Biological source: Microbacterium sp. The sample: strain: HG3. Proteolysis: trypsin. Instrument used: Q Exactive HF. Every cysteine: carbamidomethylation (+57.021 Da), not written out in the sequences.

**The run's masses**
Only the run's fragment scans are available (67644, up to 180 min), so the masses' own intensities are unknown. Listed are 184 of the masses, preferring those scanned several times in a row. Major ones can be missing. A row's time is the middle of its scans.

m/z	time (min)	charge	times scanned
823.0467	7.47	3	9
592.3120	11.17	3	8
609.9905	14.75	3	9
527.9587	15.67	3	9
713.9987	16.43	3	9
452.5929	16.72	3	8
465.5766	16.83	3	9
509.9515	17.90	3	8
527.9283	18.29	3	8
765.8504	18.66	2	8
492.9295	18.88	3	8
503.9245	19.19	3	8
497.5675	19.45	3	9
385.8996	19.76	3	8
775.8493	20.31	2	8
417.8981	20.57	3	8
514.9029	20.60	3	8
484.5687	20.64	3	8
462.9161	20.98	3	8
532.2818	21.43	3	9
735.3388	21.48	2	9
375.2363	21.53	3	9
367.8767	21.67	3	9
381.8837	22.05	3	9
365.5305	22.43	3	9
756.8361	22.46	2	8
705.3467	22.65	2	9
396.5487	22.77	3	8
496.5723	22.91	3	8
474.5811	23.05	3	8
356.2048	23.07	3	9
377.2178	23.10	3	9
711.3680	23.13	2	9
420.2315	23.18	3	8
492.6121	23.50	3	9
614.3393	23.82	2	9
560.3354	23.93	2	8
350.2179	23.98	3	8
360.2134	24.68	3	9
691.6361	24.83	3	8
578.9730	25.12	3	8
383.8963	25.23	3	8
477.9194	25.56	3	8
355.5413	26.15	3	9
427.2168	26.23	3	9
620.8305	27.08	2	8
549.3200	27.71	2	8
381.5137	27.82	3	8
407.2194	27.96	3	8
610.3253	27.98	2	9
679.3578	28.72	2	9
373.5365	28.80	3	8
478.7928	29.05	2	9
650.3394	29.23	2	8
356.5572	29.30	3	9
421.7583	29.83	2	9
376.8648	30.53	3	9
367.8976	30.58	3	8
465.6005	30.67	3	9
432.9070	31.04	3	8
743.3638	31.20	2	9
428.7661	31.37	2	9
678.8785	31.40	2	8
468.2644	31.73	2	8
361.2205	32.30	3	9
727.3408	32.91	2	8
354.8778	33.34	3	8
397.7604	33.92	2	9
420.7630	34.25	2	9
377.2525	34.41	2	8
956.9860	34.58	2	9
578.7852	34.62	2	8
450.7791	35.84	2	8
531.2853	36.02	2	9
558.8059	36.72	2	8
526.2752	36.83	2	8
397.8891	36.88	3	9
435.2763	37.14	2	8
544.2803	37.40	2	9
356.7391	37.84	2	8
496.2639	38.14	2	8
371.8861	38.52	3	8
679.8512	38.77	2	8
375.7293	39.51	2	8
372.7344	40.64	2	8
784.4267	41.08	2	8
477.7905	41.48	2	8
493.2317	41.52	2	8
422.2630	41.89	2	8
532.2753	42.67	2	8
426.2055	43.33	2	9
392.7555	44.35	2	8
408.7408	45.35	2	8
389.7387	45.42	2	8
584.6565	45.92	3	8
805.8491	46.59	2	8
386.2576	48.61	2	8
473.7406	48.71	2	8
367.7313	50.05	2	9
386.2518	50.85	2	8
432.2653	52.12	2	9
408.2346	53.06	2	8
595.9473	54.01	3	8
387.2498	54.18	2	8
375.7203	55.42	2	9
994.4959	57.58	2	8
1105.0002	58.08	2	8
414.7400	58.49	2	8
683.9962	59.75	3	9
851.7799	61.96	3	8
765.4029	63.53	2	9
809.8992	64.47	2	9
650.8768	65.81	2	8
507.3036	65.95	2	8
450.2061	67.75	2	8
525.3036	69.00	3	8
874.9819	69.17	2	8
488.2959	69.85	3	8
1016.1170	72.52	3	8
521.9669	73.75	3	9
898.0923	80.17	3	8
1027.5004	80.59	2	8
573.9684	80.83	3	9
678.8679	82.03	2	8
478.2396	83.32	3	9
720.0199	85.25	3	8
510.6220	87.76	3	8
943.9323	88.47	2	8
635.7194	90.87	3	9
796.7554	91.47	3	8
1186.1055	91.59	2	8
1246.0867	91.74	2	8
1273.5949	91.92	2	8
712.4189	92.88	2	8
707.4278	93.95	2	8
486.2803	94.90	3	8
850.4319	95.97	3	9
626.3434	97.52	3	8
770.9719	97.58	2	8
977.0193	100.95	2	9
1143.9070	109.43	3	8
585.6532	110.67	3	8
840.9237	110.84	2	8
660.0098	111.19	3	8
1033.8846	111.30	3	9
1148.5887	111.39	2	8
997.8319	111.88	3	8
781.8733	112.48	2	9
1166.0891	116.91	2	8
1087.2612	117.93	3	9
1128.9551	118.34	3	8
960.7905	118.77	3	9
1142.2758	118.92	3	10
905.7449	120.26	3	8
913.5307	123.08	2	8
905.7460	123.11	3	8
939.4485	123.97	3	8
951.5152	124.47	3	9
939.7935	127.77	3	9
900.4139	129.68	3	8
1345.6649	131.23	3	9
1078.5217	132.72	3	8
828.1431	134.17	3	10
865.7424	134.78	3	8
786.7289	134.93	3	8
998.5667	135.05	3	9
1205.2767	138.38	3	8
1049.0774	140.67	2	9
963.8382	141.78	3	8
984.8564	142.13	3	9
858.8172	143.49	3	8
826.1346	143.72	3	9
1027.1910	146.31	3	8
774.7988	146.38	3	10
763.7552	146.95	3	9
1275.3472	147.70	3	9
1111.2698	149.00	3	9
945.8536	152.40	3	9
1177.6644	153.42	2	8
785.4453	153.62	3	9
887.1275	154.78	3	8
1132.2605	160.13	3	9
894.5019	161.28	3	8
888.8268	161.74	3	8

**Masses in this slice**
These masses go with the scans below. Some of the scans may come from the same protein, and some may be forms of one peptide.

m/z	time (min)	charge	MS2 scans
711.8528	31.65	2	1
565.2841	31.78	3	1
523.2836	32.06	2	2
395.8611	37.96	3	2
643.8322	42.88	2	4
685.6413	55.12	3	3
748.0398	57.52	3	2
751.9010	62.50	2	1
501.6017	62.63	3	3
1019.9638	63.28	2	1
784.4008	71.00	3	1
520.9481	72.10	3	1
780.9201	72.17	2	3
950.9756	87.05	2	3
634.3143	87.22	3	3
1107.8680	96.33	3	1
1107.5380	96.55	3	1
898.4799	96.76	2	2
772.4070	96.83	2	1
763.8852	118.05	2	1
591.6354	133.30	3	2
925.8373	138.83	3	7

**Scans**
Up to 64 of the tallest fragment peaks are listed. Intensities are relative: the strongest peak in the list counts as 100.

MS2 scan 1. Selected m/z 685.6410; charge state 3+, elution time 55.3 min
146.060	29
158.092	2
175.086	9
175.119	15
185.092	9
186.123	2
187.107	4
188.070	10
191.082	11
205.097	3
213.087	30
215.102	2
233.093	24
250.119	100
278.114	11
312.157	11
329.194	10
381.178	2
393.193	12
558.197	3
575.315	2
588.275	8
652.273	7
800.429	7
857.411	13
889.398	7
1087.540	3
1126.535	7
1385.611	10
Assigned peaks: 158.092 (y(1)-NH3), 175.119 (y(1)), 185.092 (int. PD-CO), 187.107 (int. VS), 213.087 (int. PD), 215.102 (int. DV), 250.119 (a(2)), 278.114 (b(2)), 312.157 (int. PDV), 329.194 (y(3)-CH4SO), 393.193 (y(3)), 588.275 (y(6)-CH4SO), 652.273 (y(6)), 857.411 (y(16)-CH4SO²⁺), 889.398 (y(16)²⁺)
Possible identities:
#1 NYPDVSEVLDRDGSDAM[+15.9949]R | uncertain

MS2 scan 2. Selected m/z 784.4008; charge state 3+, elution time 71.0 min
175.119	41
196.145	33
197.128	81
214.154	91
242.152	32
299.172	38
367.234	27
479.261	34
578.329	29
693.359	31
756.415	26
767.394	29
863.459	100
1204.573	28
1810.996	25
Assigned peaks: 214.154 (a(2)), 242.152 (b(2)), 299.172 (b(3)), 479.261 (y(4)), 578.329 (y(5)), 693.359 (y(6)), 863.459 (y(8))
Possible identities:
#1 QLGITEKAEIEEM[+15.9949]GIDVFNAK | probable

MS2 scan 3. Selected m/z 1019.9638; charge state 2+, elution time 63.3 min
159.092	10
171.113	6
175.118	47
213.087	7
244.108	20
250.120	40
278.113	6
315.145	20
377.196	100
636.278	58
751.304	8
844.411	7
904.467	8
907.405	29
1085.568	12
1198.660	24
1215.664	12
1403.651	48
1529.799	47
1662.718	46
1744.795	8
Assigned peaks: 175.118 (y(1)), 213.087 (int. PD), 250.120 (a(2)), 278.113 (b(2)), 377.196 (y(3)), 636.278 (y(6)), 751.304 (y(7)), 907.405 (y(8)), 1403.651 (b(12)), 1662.718 (b(15)), 1744.795 (y(16)-NH3)
Possible identities:
#1 NYPDVSEVLDRDGSDAMR | probable

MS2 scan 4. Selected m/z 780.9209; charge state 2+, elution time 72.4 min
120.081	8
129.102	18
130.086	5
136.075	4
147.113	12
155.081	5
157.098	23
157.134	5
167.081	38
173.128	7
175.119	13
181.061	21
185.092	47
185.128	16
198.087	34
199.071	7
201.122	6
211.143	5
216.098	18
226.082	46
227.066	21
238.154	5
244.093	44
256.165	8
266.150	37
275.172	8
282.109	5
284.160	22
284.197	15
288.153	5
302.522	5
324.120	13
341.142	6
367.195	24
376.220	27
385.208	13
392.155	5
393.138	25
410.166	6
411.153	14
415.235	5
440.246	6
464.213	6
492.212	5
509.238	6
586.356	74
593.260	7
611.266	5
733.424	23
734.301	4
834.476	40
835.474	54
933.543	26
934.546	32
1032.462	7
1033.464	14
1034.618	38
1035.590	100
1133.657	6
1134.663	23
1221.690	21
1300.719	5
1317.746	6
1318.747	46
Assigned peaks: 120.081 (Imm-F), 129.102 (y(1)-H2O), 130.086 (y(1)-NH3), 147.113 (y(1)), 201.122 (y(2)-NH3), 216.098 (a(2)), 226.082 (b(2)-H2O), 227.066 (b(2)-NH3), 244.093 (b(2)), 266.150 (int. PSV-H2O), 275.172 (y(3)), 284.160 (int. PSV), 288.153 (int. SVT), 324.120 (b(3)-NH3), 341.142 (b(3)), 376.220 (y(4)), 385.208 (int. PSVT), 410.166 (b(4)-H2O), 411.153 (b(4)-NH3), 509.238 (b(5)-H2O), 586.356 (y(6)), 611.266 (b(6)-NH3), 733.424 (y(7)), 834.476 (y(8)), 933.543 (y(9)), 1133.657 (y(11)), 1300.719 (y(13)-NH3), 1317.746 (y(13))
Possible identities:
#1 QDPSVTVTFPLTGAK | secure

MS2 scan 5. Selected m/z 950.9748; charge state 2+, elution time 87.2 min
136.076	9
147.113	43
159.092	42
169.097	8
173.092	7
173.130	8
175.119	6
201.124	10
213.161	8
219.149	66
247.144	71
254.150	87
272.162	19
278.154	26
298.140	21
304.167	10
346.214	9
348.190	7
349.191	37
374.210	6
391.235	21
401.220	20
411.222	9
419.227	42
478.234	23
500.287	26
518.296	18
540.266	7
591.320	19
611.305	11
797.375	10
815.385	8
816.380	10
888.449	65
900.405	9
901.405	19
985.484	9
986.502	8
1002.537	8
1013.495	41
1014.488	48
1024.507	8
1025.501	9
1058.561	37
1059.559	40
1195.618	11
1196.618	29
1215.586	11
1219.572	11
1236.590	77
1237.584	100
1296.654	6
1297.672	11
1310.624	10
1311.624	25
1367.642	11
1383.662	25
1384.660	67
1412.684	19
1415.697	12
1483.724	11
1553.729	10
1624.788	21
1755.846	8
Assigned peaks: 147.113 (y(1)), 159.092 (Imm-W), 219.149 (a(2)), 247.144 (b(2)), 278.154 (y(2)), 298.140 (int. PAE), 304.167 (b(3)), 349.191 (y(3)), 478.234 (y(4)), 540.266 (int. PAELE), 591.320 (y(5)), 611.305 (int. PAELEA), 888.449 (y(8)), 900.405 (b(8)), 1013.495 (b(9)), 1058.561 (y(10)), 1059.559 (y(10)+i), 1195.618 (y(11)), 1296.654 (y(12)), 1310.624 (b(12))
Possible identities:
#1 VFGWDTHGLPAELEAMK | probable
Looks chimeric with: ATVFVFPDLNTGNNTYK/2 at m/z 950.98, with 173.092 (b(2)), 272.162 (b(3)), 419.227 (b(4)), 518.296 (b(5)), 1024.507 (y(9)), 1236.590 (y(11)), 1383.662 (y(12))

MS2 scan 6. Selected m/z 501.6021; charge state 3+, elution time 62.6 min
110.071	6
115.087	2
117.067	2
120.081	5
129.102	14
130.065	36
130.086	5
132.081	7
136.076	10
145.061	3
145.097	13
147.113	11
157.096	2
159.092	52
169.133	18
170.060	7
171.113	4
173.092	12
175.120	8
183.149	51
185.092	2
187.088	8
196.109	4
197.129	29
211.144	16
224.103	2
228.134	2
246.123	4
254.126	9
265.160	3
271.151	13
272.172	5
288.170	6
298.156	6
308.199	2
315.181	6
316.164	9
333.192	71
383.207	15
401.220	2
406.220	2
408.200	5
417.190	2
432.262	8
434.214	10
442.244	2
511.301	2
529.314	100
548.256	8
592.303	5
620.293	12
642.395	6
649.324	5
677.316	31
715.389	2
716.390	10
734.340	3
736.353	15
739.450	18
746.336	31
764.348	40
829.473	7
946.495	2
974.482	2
Assigned peaks: 117.067 (int. GS-CO), 129.102 (y(1)-H2O), 130.086 (y(1)-NH3), 136.076 (Imm-Y), 145.061 (int. GS), 147.113 (y(1)), 157.096 (int. SP-CO), 159.092 (Imm-W), 169.133 (int. PV-CO), 183.149 (int. PI-CO), 185.092 (int. SP), 197.129 (int. PV), 211.144 (int. PI), 254.126 (b(2)-NH3), 265.160 (y(4)²⁺), 271.151 (b(2)), 308.199 (int. PIP), 315.181 (y(2)-H2O), 316.164 (y(2)-NH3), 333.192 (y(2)), 383.207 (int. PVW), 406.220 (a(3)), 417.190 (b(3)-NH3), 432.262 (y(3)), 434.214 (b(3)), 511.301 (y(4)-H2O), 529.314 (y(4)), 592.303 (a(4)), 620.293 (b(4)), 642.395 (y(5)), 649.324 (a(5)), 677.316 (b(5)), 736.353 (a(6)), 739.450 (y(6)), 746.336 (b(6)-H2O), 764.348 (b(6)), 946.495 (a(8)), 974.482 (b(8))
Possible identities:
#1 NRYWGSPIPVWK | secure

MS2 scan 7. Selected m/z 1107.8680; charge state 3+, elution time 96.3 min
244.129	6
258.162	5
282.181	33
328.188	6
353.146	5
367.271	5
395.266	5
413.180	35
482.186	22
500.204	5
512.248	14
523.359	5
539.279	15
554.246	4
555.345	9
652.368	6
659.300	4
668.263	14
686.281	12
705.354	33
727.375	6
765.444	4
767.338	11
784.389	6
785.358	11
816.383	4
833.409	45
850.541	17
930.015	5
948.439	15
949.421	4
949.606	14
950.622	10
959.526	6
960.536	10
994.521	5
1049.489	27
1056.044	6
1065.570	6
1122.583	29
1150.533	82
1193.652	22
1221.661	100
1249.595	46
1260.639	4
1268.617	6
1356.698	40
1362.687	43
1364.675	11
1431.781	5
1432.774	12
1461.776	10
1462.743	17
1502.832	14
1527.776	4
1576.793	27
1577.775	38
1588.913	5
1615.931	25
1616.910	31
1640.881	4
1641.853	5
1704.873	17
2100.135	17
Assigned peaks: 353.146 (b(4)-H2O), 482.186 (b(5)-H2O), 500.204 (b(5)), 539.279 (y(5)), 652.368 (y(6)), 668.263 (b(6)-H2O), 686.281 (b(6)), 765.444 (y(7)), 767.338 (b(7)-H2O), 785.358 (b(7)), 959.526 (y(9)), 960.536 (y(9)+i), 1056.044 (y(20)²⁺), 1122.583 (y(10)), 1268.617 (y(23)²⁺), 1356.698 (y(12)), 1641.853 (y(15))
Possible identities:
#1 EGSPEWVFYDGPPFAN[+0.9840]GLPHYGHLLTGYAK with an M+1 precursor | probable

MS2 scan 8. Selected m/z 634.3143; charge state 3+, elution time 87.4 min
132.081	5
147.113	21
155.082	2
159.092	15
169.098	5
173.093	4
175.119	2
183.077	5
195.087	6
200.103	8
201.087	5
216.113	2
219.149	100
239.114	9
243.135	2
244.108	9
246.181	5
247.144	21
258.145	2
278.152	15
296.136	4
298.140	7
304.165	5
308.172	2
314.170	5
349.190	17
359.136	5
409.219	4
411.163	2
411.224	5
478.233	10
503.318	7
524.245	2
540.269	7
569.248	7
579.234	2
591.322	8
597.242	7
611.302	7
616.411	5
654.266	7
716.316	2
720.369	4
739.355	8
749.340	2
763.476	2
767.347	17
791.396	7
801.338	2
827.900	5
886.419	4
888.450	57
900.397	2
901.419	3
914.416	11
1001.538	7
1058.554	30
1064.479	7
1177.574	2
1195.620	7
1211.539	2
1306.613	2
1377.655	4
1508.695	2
Same neutral mass as scan 5, in a different charge state and at about the same time. Recurring here: that scan's y(1), y(2), y(3), y(4), y(5), y(8), y(10) and y(11).
Assigned peaks: 147.113 (y(1)), 159.092 (Imm-W), 169.098 (int. PA), 173.093 (int. AE-CO), 183.077 (int. AE-H2O), 195.087 (int. HG), 201.087 (int. AE), 216.113 (int. GW-CO), 219.149 (a(2)), 239.114 (int. TH), 243.135 (int. EL), 244.108 (int. GW), 247.144 (b(2)), 278.152 (y(2)), 296.136 (int. THG), 298.140 (int. PAE), 304.165 (b(3)), 308.172 (int. HGL), 314.170 (int. AEL), 349.190 (y(3)), 359.136 (int. GWD), 409.219 (int. THGL), 411.163 (int. DTHG), 411.224 (int. LPAE), 478.233 (y(4)), 540.269 (int. PAELE), 591.322 (y(5)), 611.302 (int. PAELEA), 720.369 (y(6)), 791.396 (y(7)), 827.900 (y(15)²⁺), 888.450 (y(8)), 900.397 (b(8)), 1001.538 (y(9)), 1058.554 (y(10)), 1195.620 (y(11))
Possible identities:
#1 VFGWDTHGLPAELEAMK | secure

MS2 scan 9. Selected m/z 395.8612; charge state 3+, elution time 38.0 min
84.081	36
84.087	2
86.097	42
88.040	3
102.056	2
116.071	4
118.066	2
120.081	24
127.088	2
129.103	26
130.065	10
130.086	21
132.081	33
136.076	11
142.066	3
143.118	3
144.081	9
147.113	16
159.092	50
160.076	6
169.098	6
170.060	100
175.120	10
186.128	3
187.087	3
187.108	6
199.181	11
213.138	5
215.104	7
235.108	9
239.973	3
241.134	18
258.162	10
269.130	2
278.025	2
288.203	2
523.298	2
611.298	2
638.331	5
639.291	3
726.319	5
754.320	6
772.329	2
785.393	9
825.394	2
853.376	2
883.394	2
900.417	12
Assigned peaks: 84.081 (Imm-K-NH3), 88.040 (Imm-D), 120.081 (Imm-F), 129.103 (y(1)-H2O), 130.086 (y(1)-NH3), 136.076 (Imm-Y), 147.113 (y(1)), 159.092 (Imm-W), 258.162 (a(2)), 523.298 (y(4)), 638.331 (y(5)), 785.393 (y(6)), 883.394 (y(7)-NH3), 900.417 (y(7))
Possible identities:
#1 WVDFDRGYK | secure

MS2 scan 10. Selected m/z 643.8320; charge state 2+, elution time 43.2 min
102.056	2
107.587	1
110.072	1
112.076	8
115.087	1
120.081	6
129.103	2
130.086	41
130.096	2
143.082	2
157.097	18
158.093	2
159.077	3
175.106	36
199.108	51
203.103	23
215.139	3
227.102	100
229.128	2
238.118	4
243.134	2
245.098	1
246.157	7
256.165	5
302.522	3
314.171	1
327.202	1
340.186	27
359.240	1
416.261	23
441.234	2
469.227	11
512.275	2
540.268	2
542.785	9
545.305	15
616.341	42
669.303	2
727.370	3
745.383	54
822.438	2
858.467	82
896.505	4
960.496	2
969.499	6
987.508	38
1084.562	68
Assigned peaks: 102.056 (Imm-E), 158.093 (y(1)-NH3), 175.106 (a(2)), 199.108 (int. TP), 203.103 (b(2)), 215.139 (int. EL-CO), 227.102 (int. PE), 229.128 (y(2)-NH3), 243.134 (int. EL), 246.157 (y(2)), 314.171 (int. LEA), 340.186 (int. PEL), 359.240 (y(3)), 416.261 (y(4)), 441.234 (int. TPEL), 469.227 (int. PELE), 540.268 (int. PELEA), 542.785 (y(10)²⁺), 545.305 (y(5)), 616.341 (y(6)), 727.370 (y(7)-H2O), 745.383 (y(7)), 858.467 (y(8)), 969.499 (y(9)-H2O), 987.508 (y(9)), 1084.562 (y(10))
Possible identities:
#1 TTPELEAEGLAR | secure

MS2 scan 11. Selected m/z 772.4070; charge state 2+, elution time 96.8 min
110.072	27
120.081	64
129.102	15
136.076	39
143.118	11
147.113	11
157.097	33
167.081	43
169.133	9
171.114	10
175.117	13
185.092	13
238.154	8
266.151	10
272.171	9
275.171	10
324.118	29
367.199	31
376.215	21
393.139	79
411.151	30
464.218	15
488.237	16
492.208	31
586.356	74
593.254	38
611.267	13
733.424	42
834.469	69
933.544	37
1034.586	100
Compared with scan 4, the neutral mass is about 17.03 Da lighter. The peaks in common include scan 4's y(1), y(3), y(4), y(6), y(7), y(8) and y(9). Shifted by that mass: that scan's b(3) to 324.118.
Assigned peaks: 120.081 (Imm-F), 129.102 (y(1)-H2O), 147.113 (y(1)), 157.097 (int. PS-CO), 167.081 (int. PS-H2O), 185.092 (int. PS), 275.171 (y(3)), 324.118 (b(3)), 376.215 (y(4)), 393.139 (b(4)-H2O), 411.151 (b(4)), 492.208 (b(5)-H2O), 586.356 (y(6)), 593.254 (b(6)-H2O), 611.267 (b(6)), 733.424 (y(7)), 834.469 (y(8)), 933.544 (y(9)), 1034.586 (y(10))
Possible identities:
#1 [-17.0265]-QDPSVTVTFPLTGAK | secure

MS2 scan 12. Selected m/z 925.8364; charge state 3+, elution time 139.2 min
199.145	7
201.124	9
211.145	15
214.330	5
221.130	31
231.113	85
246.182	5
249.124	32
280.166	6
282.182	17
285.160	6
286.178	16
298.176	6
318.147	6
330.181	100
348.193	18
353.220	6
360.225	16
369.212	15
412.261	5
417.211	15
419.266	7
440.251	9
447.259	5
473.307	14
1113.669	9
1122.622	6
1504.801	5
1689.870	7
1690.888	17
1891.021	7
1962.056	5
Assigned peaks: 199.145 (int. VV), 201.124 (int. TV), 211.145 (int. PL), 221.130 (a(2)), 231.113 (b(2)-H2O), 246.182 (y(2)), 249.124 (b(2)), 280.166 (int. SPL-H2O), 282.182 (int. PLA), 286.178 (int. VVS), 298.176 (int. SPL), 330.181 (b(3)-H2O), 348.193 (b(3)), 353.220 (int. PLAA), 360.225 (y(3)), 369.212 (int. SPLA), 419.266 (a(4)), 440.251 (int. PLAAS), 447.259 (b(4)), 473.307 (y(4)), 1113.669 (y(9)), 1504.801 (y(12)), 1689.870 (y(14))
Possible identities:
#1 FTVVSPLAASLGQFEDILREELNVK | probable

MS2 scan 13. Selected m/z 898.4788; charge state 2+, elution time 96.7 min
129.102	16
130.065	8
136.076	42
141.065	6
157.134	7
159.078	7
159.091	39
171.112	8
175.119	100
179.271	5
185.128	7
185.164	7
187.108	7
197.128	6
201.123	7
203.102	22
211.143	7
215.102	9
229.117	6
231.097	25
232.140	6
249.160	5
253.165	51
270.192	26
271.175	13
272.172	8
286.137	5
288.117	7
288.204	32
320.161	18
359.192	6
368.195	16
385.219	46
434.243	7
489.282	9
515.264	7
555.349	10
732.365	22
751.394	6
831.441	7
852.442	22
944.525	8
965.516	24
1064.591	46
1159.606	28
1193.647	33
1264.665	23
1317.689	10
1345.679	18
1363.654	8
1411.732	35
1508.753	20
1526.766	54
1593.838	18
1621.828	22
Assigned peaks: 136.076 (Imm-Y), 159.091 (Imm-W), 175.119 (y(1)), 201.123 (int. EV-CO), 229.117 (int. EV), 253.165 (b(2)-NH3), 270.192 (b(2)), 271.175 (y(2)-NH3), 288.204 (y(2)), 368.195 (b(3)-NH3), 385.219 (b(3)), 434.243 (y(3)-NH3), 515.264 (b(4)-NH3), 732.365 (b(6)), 751.394 (y(5)), 831.441 (b(7)), 852.442 (y(6)), 944.525 (b(8)), 965.516 (y(7)), 1064.591 (y(8)), 1159.606 (b(10)), 1193.647 (y(9)), 1264.665 (y(10)), 1317.689 (a(11)), 1345.679 (b(11)), 1411.732 (y(11)), 1508.753 (b(12)), 1526.766 (y(12)), 1593.838 (a(13)), 1621.828 (b(13))
Possible identities:
#1 LRDFAEVLTNWYIR | secure

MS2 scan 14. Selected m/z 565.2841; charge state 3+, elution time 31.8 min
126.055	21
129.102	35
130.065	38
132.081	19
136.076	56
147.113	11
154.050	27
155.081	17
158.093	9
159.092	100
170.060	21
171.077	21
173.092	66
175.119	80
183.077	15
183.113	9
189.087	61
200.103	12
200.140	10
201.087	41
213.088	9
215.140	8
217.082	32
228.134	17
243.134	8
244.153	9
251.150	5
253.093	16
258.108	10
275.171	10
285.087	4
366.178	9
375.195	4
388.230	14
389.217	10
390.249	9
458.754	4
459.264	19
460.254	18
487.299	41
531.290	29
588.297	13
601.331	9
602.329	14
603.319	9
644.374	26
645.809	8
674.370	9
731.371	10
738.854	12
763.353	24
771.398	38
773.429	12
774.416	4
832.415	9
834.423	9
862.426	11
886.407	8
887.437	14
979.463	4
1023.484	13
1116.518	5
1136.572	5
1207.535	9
Assigned peaks: 158.093 (y(1)-NH3), 159.092 (Imm-W), 175.119 (y(1)), 244.153 (y(4)²⁺), 390.249 (y(3)), 487.299 (y(4)), 602.329 (y(5)), 731.371 (y(6)), 763.353 (b(6)), 832.415 (y(7)), 834.423 (a(7)), 862.426 (b(7)), 1207.535 (b(10))
Possible identities:
#1 DRFWTGVTEDPKSR | secure

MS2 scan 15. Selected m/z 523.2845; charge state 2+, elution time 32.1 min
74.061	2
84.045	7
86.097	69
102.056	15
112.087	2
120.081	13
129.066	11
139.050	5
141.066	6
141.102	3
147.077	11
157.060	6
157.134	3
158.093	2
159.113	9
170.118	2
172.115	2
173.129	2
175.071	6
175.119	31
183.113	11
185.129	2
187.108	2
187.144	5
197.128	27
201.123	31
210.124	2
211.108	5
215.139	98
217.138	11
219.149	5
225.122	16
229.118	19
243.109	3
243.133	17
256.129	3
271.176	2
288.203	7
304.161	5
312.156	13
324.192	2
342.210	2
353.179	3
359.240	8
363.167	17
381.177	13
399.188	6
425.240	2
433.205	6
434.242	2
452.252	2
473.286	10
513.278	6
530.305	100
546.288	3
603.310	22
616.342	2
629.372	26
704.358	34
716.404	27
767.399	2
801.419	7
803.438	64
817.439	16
Assigned peaks: 84.045 (Imm-E-H2O), 86.097 (Imm-L/I), 102.056 (a(1)), 112.087 (Imm-R-NH3), 147.077 (int. SS-CO), 157.060 (int. SS-H2O), 157.134 (int. AL-CO), 158.093 (y(1)-NH3), 159.113 (int. SV-CO), 173.129 (int. LS-CO), 175.071 (int. SS), 175.119 (y(1)), 183.113 (int. LS-H2O), 185.129 (int. AL), 187.108 (int. SV), 201.123 (int. LS), 215.139 (a(2)), 225.122 (b(2)-H2O), 243.109 (int. GNA), 243.133 (b(2)), 271.176 (y(2)-NH3), 288.203 (y(2)), 312.156 (b(3)-H2O), 342.210 (y(3)-NH3), 359.240 (y(3)), 399.188 (b(4)-H2O), 473.286 (y(4)), 513.278 (y(5)-NH3), 530.305 (y(5)), 629.372 (y(6)), 716.404 (y(7)), 803.438 (y(8))
Possible identities:
#1 ELSSVGNALR | secure

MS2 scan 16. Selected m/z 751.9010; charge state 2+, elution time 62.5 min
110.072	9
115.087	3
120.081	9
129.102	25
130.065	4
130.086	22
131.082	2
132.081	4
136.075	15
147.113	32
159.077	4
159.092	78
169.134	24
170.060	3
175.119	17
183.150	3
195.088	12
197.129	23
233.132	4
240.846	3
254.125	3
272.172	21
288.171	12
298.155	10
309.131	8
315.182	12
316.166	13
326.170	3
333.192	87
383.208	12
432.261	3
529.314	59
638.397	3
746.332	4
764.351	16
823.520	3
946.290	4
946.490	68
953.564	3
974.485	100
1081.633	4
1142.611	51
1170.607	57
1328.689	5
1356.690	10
The same neutral mass as scan 6, at another charge and at about the same time. Recurring here: scan 6's b(6), b(8), y(1), y(2), y(3) and y(4).
Assigned peaks: 129.102 (y(1)-H2O), 130.086 (y(1)-NH3), 136.075 (Imm-Y), 147.113 (y(1)), 159.092 (Imm-W), 169.134 (int. PV-CO), 197.129 (int. PV), 254.125 (b(2)-NH3), 315.182 (y(2)-H2O), 316.166 (y(2)-NH3), 333.192 (y(2)), 383.208 (int. PVW), 432.261 (y(3)), 529.314 (y(4)), 746.332 (b(6)-H2O), 764.351 (b(6)), 946.490 (a(8)), 974.485 (b(8)), 1142.611 (a(10)), 1170.607 (b(10)), 1328.689 (a(11)), 1356.690 (b(11))
Possible identities:
#1 NRYWGSPIPVWK | probable

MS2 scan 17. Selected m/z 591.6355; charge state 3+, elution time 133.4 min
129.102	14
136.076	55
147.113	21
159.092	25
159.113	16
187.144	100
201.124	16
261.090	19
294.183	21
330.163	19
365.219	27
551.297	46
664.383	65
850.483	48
Assigned peaks: 129.102 (y(1)-H2O), 136.076 (Imm-Y), 147.113 (y(1)), 159.092 (Imm-W), 187.144 (a(2)), 261.090 (int. ME), 294.183 (y(2)), 330.163 (b(3)), 365.219 (y(3)), 551.297 (y(4)), 664.383 (y(5)), 850.483 (y(7))
Possible identities:
#1 TLDLGYMESVLWAFK | secure

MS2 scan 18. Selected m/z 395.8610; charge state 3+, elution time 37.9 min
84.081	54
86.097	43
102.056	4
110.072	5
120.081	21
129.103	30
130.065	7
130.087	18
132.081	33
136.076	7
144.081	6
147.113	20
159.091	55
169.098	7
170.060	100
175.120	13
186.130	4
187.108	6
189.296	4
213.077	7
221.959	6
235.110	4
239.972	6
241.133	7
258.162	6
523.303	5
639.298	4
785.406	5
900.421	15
Same precursor as scan 9 and at about the same time. Shared peaks include scan 9's y(1), y(4), y(6) and y(7).
Assigned peaks: 84.081 (Imm-K-NH3), 120.081 (Imm-F), 129.103 (y(1)-H2O), 130.087 (y(1)-NH3), 136.076 (Imm-Y), 147.113 (y(1)), 159.091 (Imm-W), 258.162 (a(2)), 523.303 (y(4)), 785.406 (y(6)), 900.421 (y(7))
Possible identities:
#1 WVDFDRGYK | secure

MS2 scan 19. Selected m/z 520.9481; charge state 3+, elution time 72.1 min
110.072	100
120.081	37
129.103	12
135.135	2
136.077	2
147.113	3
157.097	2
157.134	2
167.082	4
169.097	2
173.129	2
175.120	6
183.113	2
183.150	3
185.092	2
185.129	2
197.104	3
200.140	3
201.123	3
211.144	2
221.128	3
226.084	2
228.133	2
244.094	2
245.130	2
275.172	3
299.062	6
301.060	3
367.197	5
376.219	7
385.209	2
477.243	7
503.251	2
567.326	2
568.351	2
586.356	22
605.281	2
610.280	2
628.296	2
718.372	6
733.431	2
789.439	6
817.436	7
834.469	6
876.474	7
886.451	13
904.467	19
The same neutral mass as scan 4, in a different charge state and at about the same time. Shared peaks include that scan's b(2), y(1), y(3), y(4), y(6), y(7) and y(8).
Assigned peaks: 120.081 (Imm-F), 129.103 (y(1)-H2O), 147.113 (y(1)), 200.140 (y(2)-H2O), 201.123 (y(2)-NH3), 226.084 (b(2)-H2O), 244.094 (b(2)), 275.172 (y(3)), 376.219 (y(4)), 385.209 (int. PSVT), 567.326 (y(11)²⁺), 568.351 (y(6)-H2O), 586.356 (y(6)), 610.280 (b(6)-H2O), 628.296 (b(6)), 733.431 (y(7)), 817.436 (y(8)-NH3), 834.469 (y(8))
Possible identities:
#1 QDPSVTVTFPLTGAK | secure

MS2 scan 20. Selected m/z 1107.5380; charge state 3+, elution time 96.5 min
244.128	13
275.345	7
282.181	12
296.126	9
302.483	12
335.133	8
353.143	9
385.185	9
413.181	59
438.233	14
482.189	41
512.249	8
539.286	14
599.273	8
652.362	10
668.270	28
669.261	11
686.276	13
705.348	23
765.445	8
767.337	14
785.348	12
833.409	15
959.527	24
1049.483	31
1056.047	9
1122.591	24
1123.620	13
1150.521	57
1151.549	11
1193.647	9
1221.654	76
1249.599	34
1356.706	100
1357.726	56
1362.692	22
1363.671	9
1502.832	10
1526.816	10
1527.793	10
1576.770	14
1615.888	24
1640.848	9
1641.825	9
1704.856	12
Assigned peaks: 353.143 (b(4)-H2O), 413.181 (int. PEW), 438.233 (y(4)), 482.189 (b(5)-H2O), 512.249 (int. PEWV), 539.286 (y(5)), 652.362 (y(6)), 668.270 (b(6)-H2O), 686.276 (b(6)), 705.348 (int. PHYGHL), 765.445 (y(7)), 767.337 (b(7)-H2O), 785.348 (b(7)), 959.527 (y(9)), 1122.591 (y(10)), 1356.706 (y(12)), 1526.816 (y(14)), 1640.848 (y(15))
Possible identities:
#1 EGSPEWVFYDGPPFANGLPHYGHLLTGYAK with an M+1 precursor | favoured
#2 EGSPEWVFYDGPPFAN[+0.9840]GLPHYGHLLTGYAK | outside chance
Deamidation and a 13C precursor both add about 1 Da.

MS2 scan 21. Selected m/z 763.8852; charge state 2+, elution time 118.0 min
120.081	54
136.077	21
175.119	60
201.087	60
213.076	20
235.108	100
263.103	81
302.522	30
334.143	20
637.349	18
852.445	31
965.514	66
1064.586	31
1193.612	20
Relative to scan 13, this peptide measures about 269.19 Da lighter. Shared peaks include that scan's y(1), y(6), y(7) and y(8).
Assigned peaks: 120.081 (Imm-F), 136.077 (Imm-Y), 175.119 (y(1)), 201.087 (int. AE), 235.108 (a(2)), 263.103 (b(2)), 334.143 (b(3)), 637.349 (y(4)), 852.445 (y(6)), 965.514 (y(7)), 1064.586 (y(8)), 1193.612 (y(9))
Possible identities:
#1 DFAEVLTNWYIR | secure

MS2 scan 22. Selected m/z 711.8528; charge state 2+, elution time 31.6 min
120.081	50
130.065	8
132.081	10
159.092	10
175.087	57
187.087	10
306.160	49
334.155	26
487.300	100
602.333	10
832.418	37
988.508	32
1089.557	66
Compared with scan 14, the neutral mass is about 271.14 Da lighter. Recurring here: scan 14's y(4), y(5) and y(7).
Assigned peaks: 120.081 (Imm-F), 159.092 (Imm-W), 306.160 (a(2)), 334.155 (b(2)), 487.300 (y(4)), 602.333 (y(5)), 832.418 (y(7)), 988.508 (y(9)), 1089.557 (y(10))
Possible identities:
#1 FWTGVTEDPKSR | probable

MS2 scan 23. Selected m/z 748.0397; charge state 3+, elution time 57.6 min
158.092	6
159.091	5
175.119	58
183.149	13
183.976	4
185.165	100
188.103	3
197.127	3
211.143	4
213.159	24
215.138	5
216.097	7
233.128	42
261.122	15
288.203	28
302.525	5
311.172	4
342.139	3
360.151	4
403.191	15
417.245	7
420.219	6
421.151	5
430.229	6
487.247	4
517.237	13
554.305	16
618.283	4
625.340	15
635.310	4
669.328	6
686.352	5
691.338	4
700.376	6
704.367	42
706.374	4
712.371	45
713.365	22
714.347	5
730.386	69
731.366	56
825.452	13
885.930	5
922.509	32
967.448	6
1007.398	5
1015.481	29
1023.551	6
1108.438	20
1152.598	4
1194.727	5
Assigned peaks: 158.092 (y(1)-NH3), 159.091 (Imm-W), 175.119 (y(1)), 183.149 (int. LP-CO), 185.165 (a(2)), 211.143 (int. LP), 213.159 (b(2)), 233.128 (int. PY-CO), 261.122 (int. PY), 288.203 (y(2)), 417.245 (y(3)), 421.151 (int. PYC), 554.305 (y(4)), 625.340 (y(5)), 635.310 (int. PLSAHE), 712.371 (y(6)), 825.452 (y(7)), 922.509 (y(8)), 1015.481 (y(16)²⁺), 1023.551 (y(9)), 1152.598 (y(10))
Possible identities:
#1 VLPYCWRDETPLSAHELR | secure

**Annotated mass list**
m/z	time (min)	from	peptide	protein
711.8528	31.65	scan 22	FWTGVTEDPKSR	ileS
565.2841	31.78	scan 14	DRFWTGVTEDPKSR	ileS
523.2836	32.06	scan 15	ELSSVGNALR	ileS
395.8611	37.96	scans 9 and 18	WVDFDRGYK	a variant or close relative of ileS
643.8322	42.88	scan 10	TTPELEAEGLAR	ileS
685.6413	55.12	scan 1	NYPDVSEVLDRDGSDAM[+15.9949]R (uncertain)	ileS, if the peptide is right
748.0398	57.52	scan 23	VLPYCWRDETPLSAHELR	ileS
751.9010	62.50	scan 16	NRYWGSPIPVWK	a variant or close relative of ileS
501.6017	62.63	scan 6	NRYWGSPIPVWK	a variant or close relative of ileS
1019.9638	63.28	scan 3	NYPDVSEVLDRDGSDAMR	ileS
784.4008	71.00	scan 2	QLGITEKAEIEEM[+15.9949]GIDVFNAK	ileS
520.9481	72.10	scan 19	QDPSVTVTFPLTGAK	ileS
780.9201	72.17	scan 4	QDPSVTVTFPLTGAK	ileS
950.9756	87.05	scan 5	VFGWDTHGLPAELEAMK	ileS
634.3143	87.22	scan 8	VFGWDTHGLPAELEAMK	ileS
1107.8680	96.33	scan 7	EGSPEWVFYDGPPFAN[+0.9840]GLPHYGHLLTGYAK with an M+1 precursor	ileS
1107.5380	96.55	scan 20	EGSPEWVFYDGPPFANGLPHYGHLLTGYAK with an M+1 precursor (uncertain)	ileS
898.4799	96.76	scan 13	LRDFAEVLTNWYIR	ileS
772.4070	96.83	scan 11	[-17.0265]-QDPSVTVTFPLTGAK	ileS
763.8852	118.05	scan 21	DFAEVLTNWYIR	ileS
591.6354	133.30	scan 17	TLDLGYMESVLWAFK	ileS
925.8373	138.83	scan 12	FTVVSPLAASLGQFEDILREELNVK	ileS

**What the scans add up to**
- Scans 2, 3, 4, 5, 6, 7, 8, 9, 10, 11, 12, 13, 14, 15, 16, 17, 18, 19, 20, 21, 22 and 23: 16 peptides of Isoleucine--tRNA ligase (ileS, A0ACD4BAE7, Microbacterium maritypicum) or of its close relatives. Scan 1 may belong here too.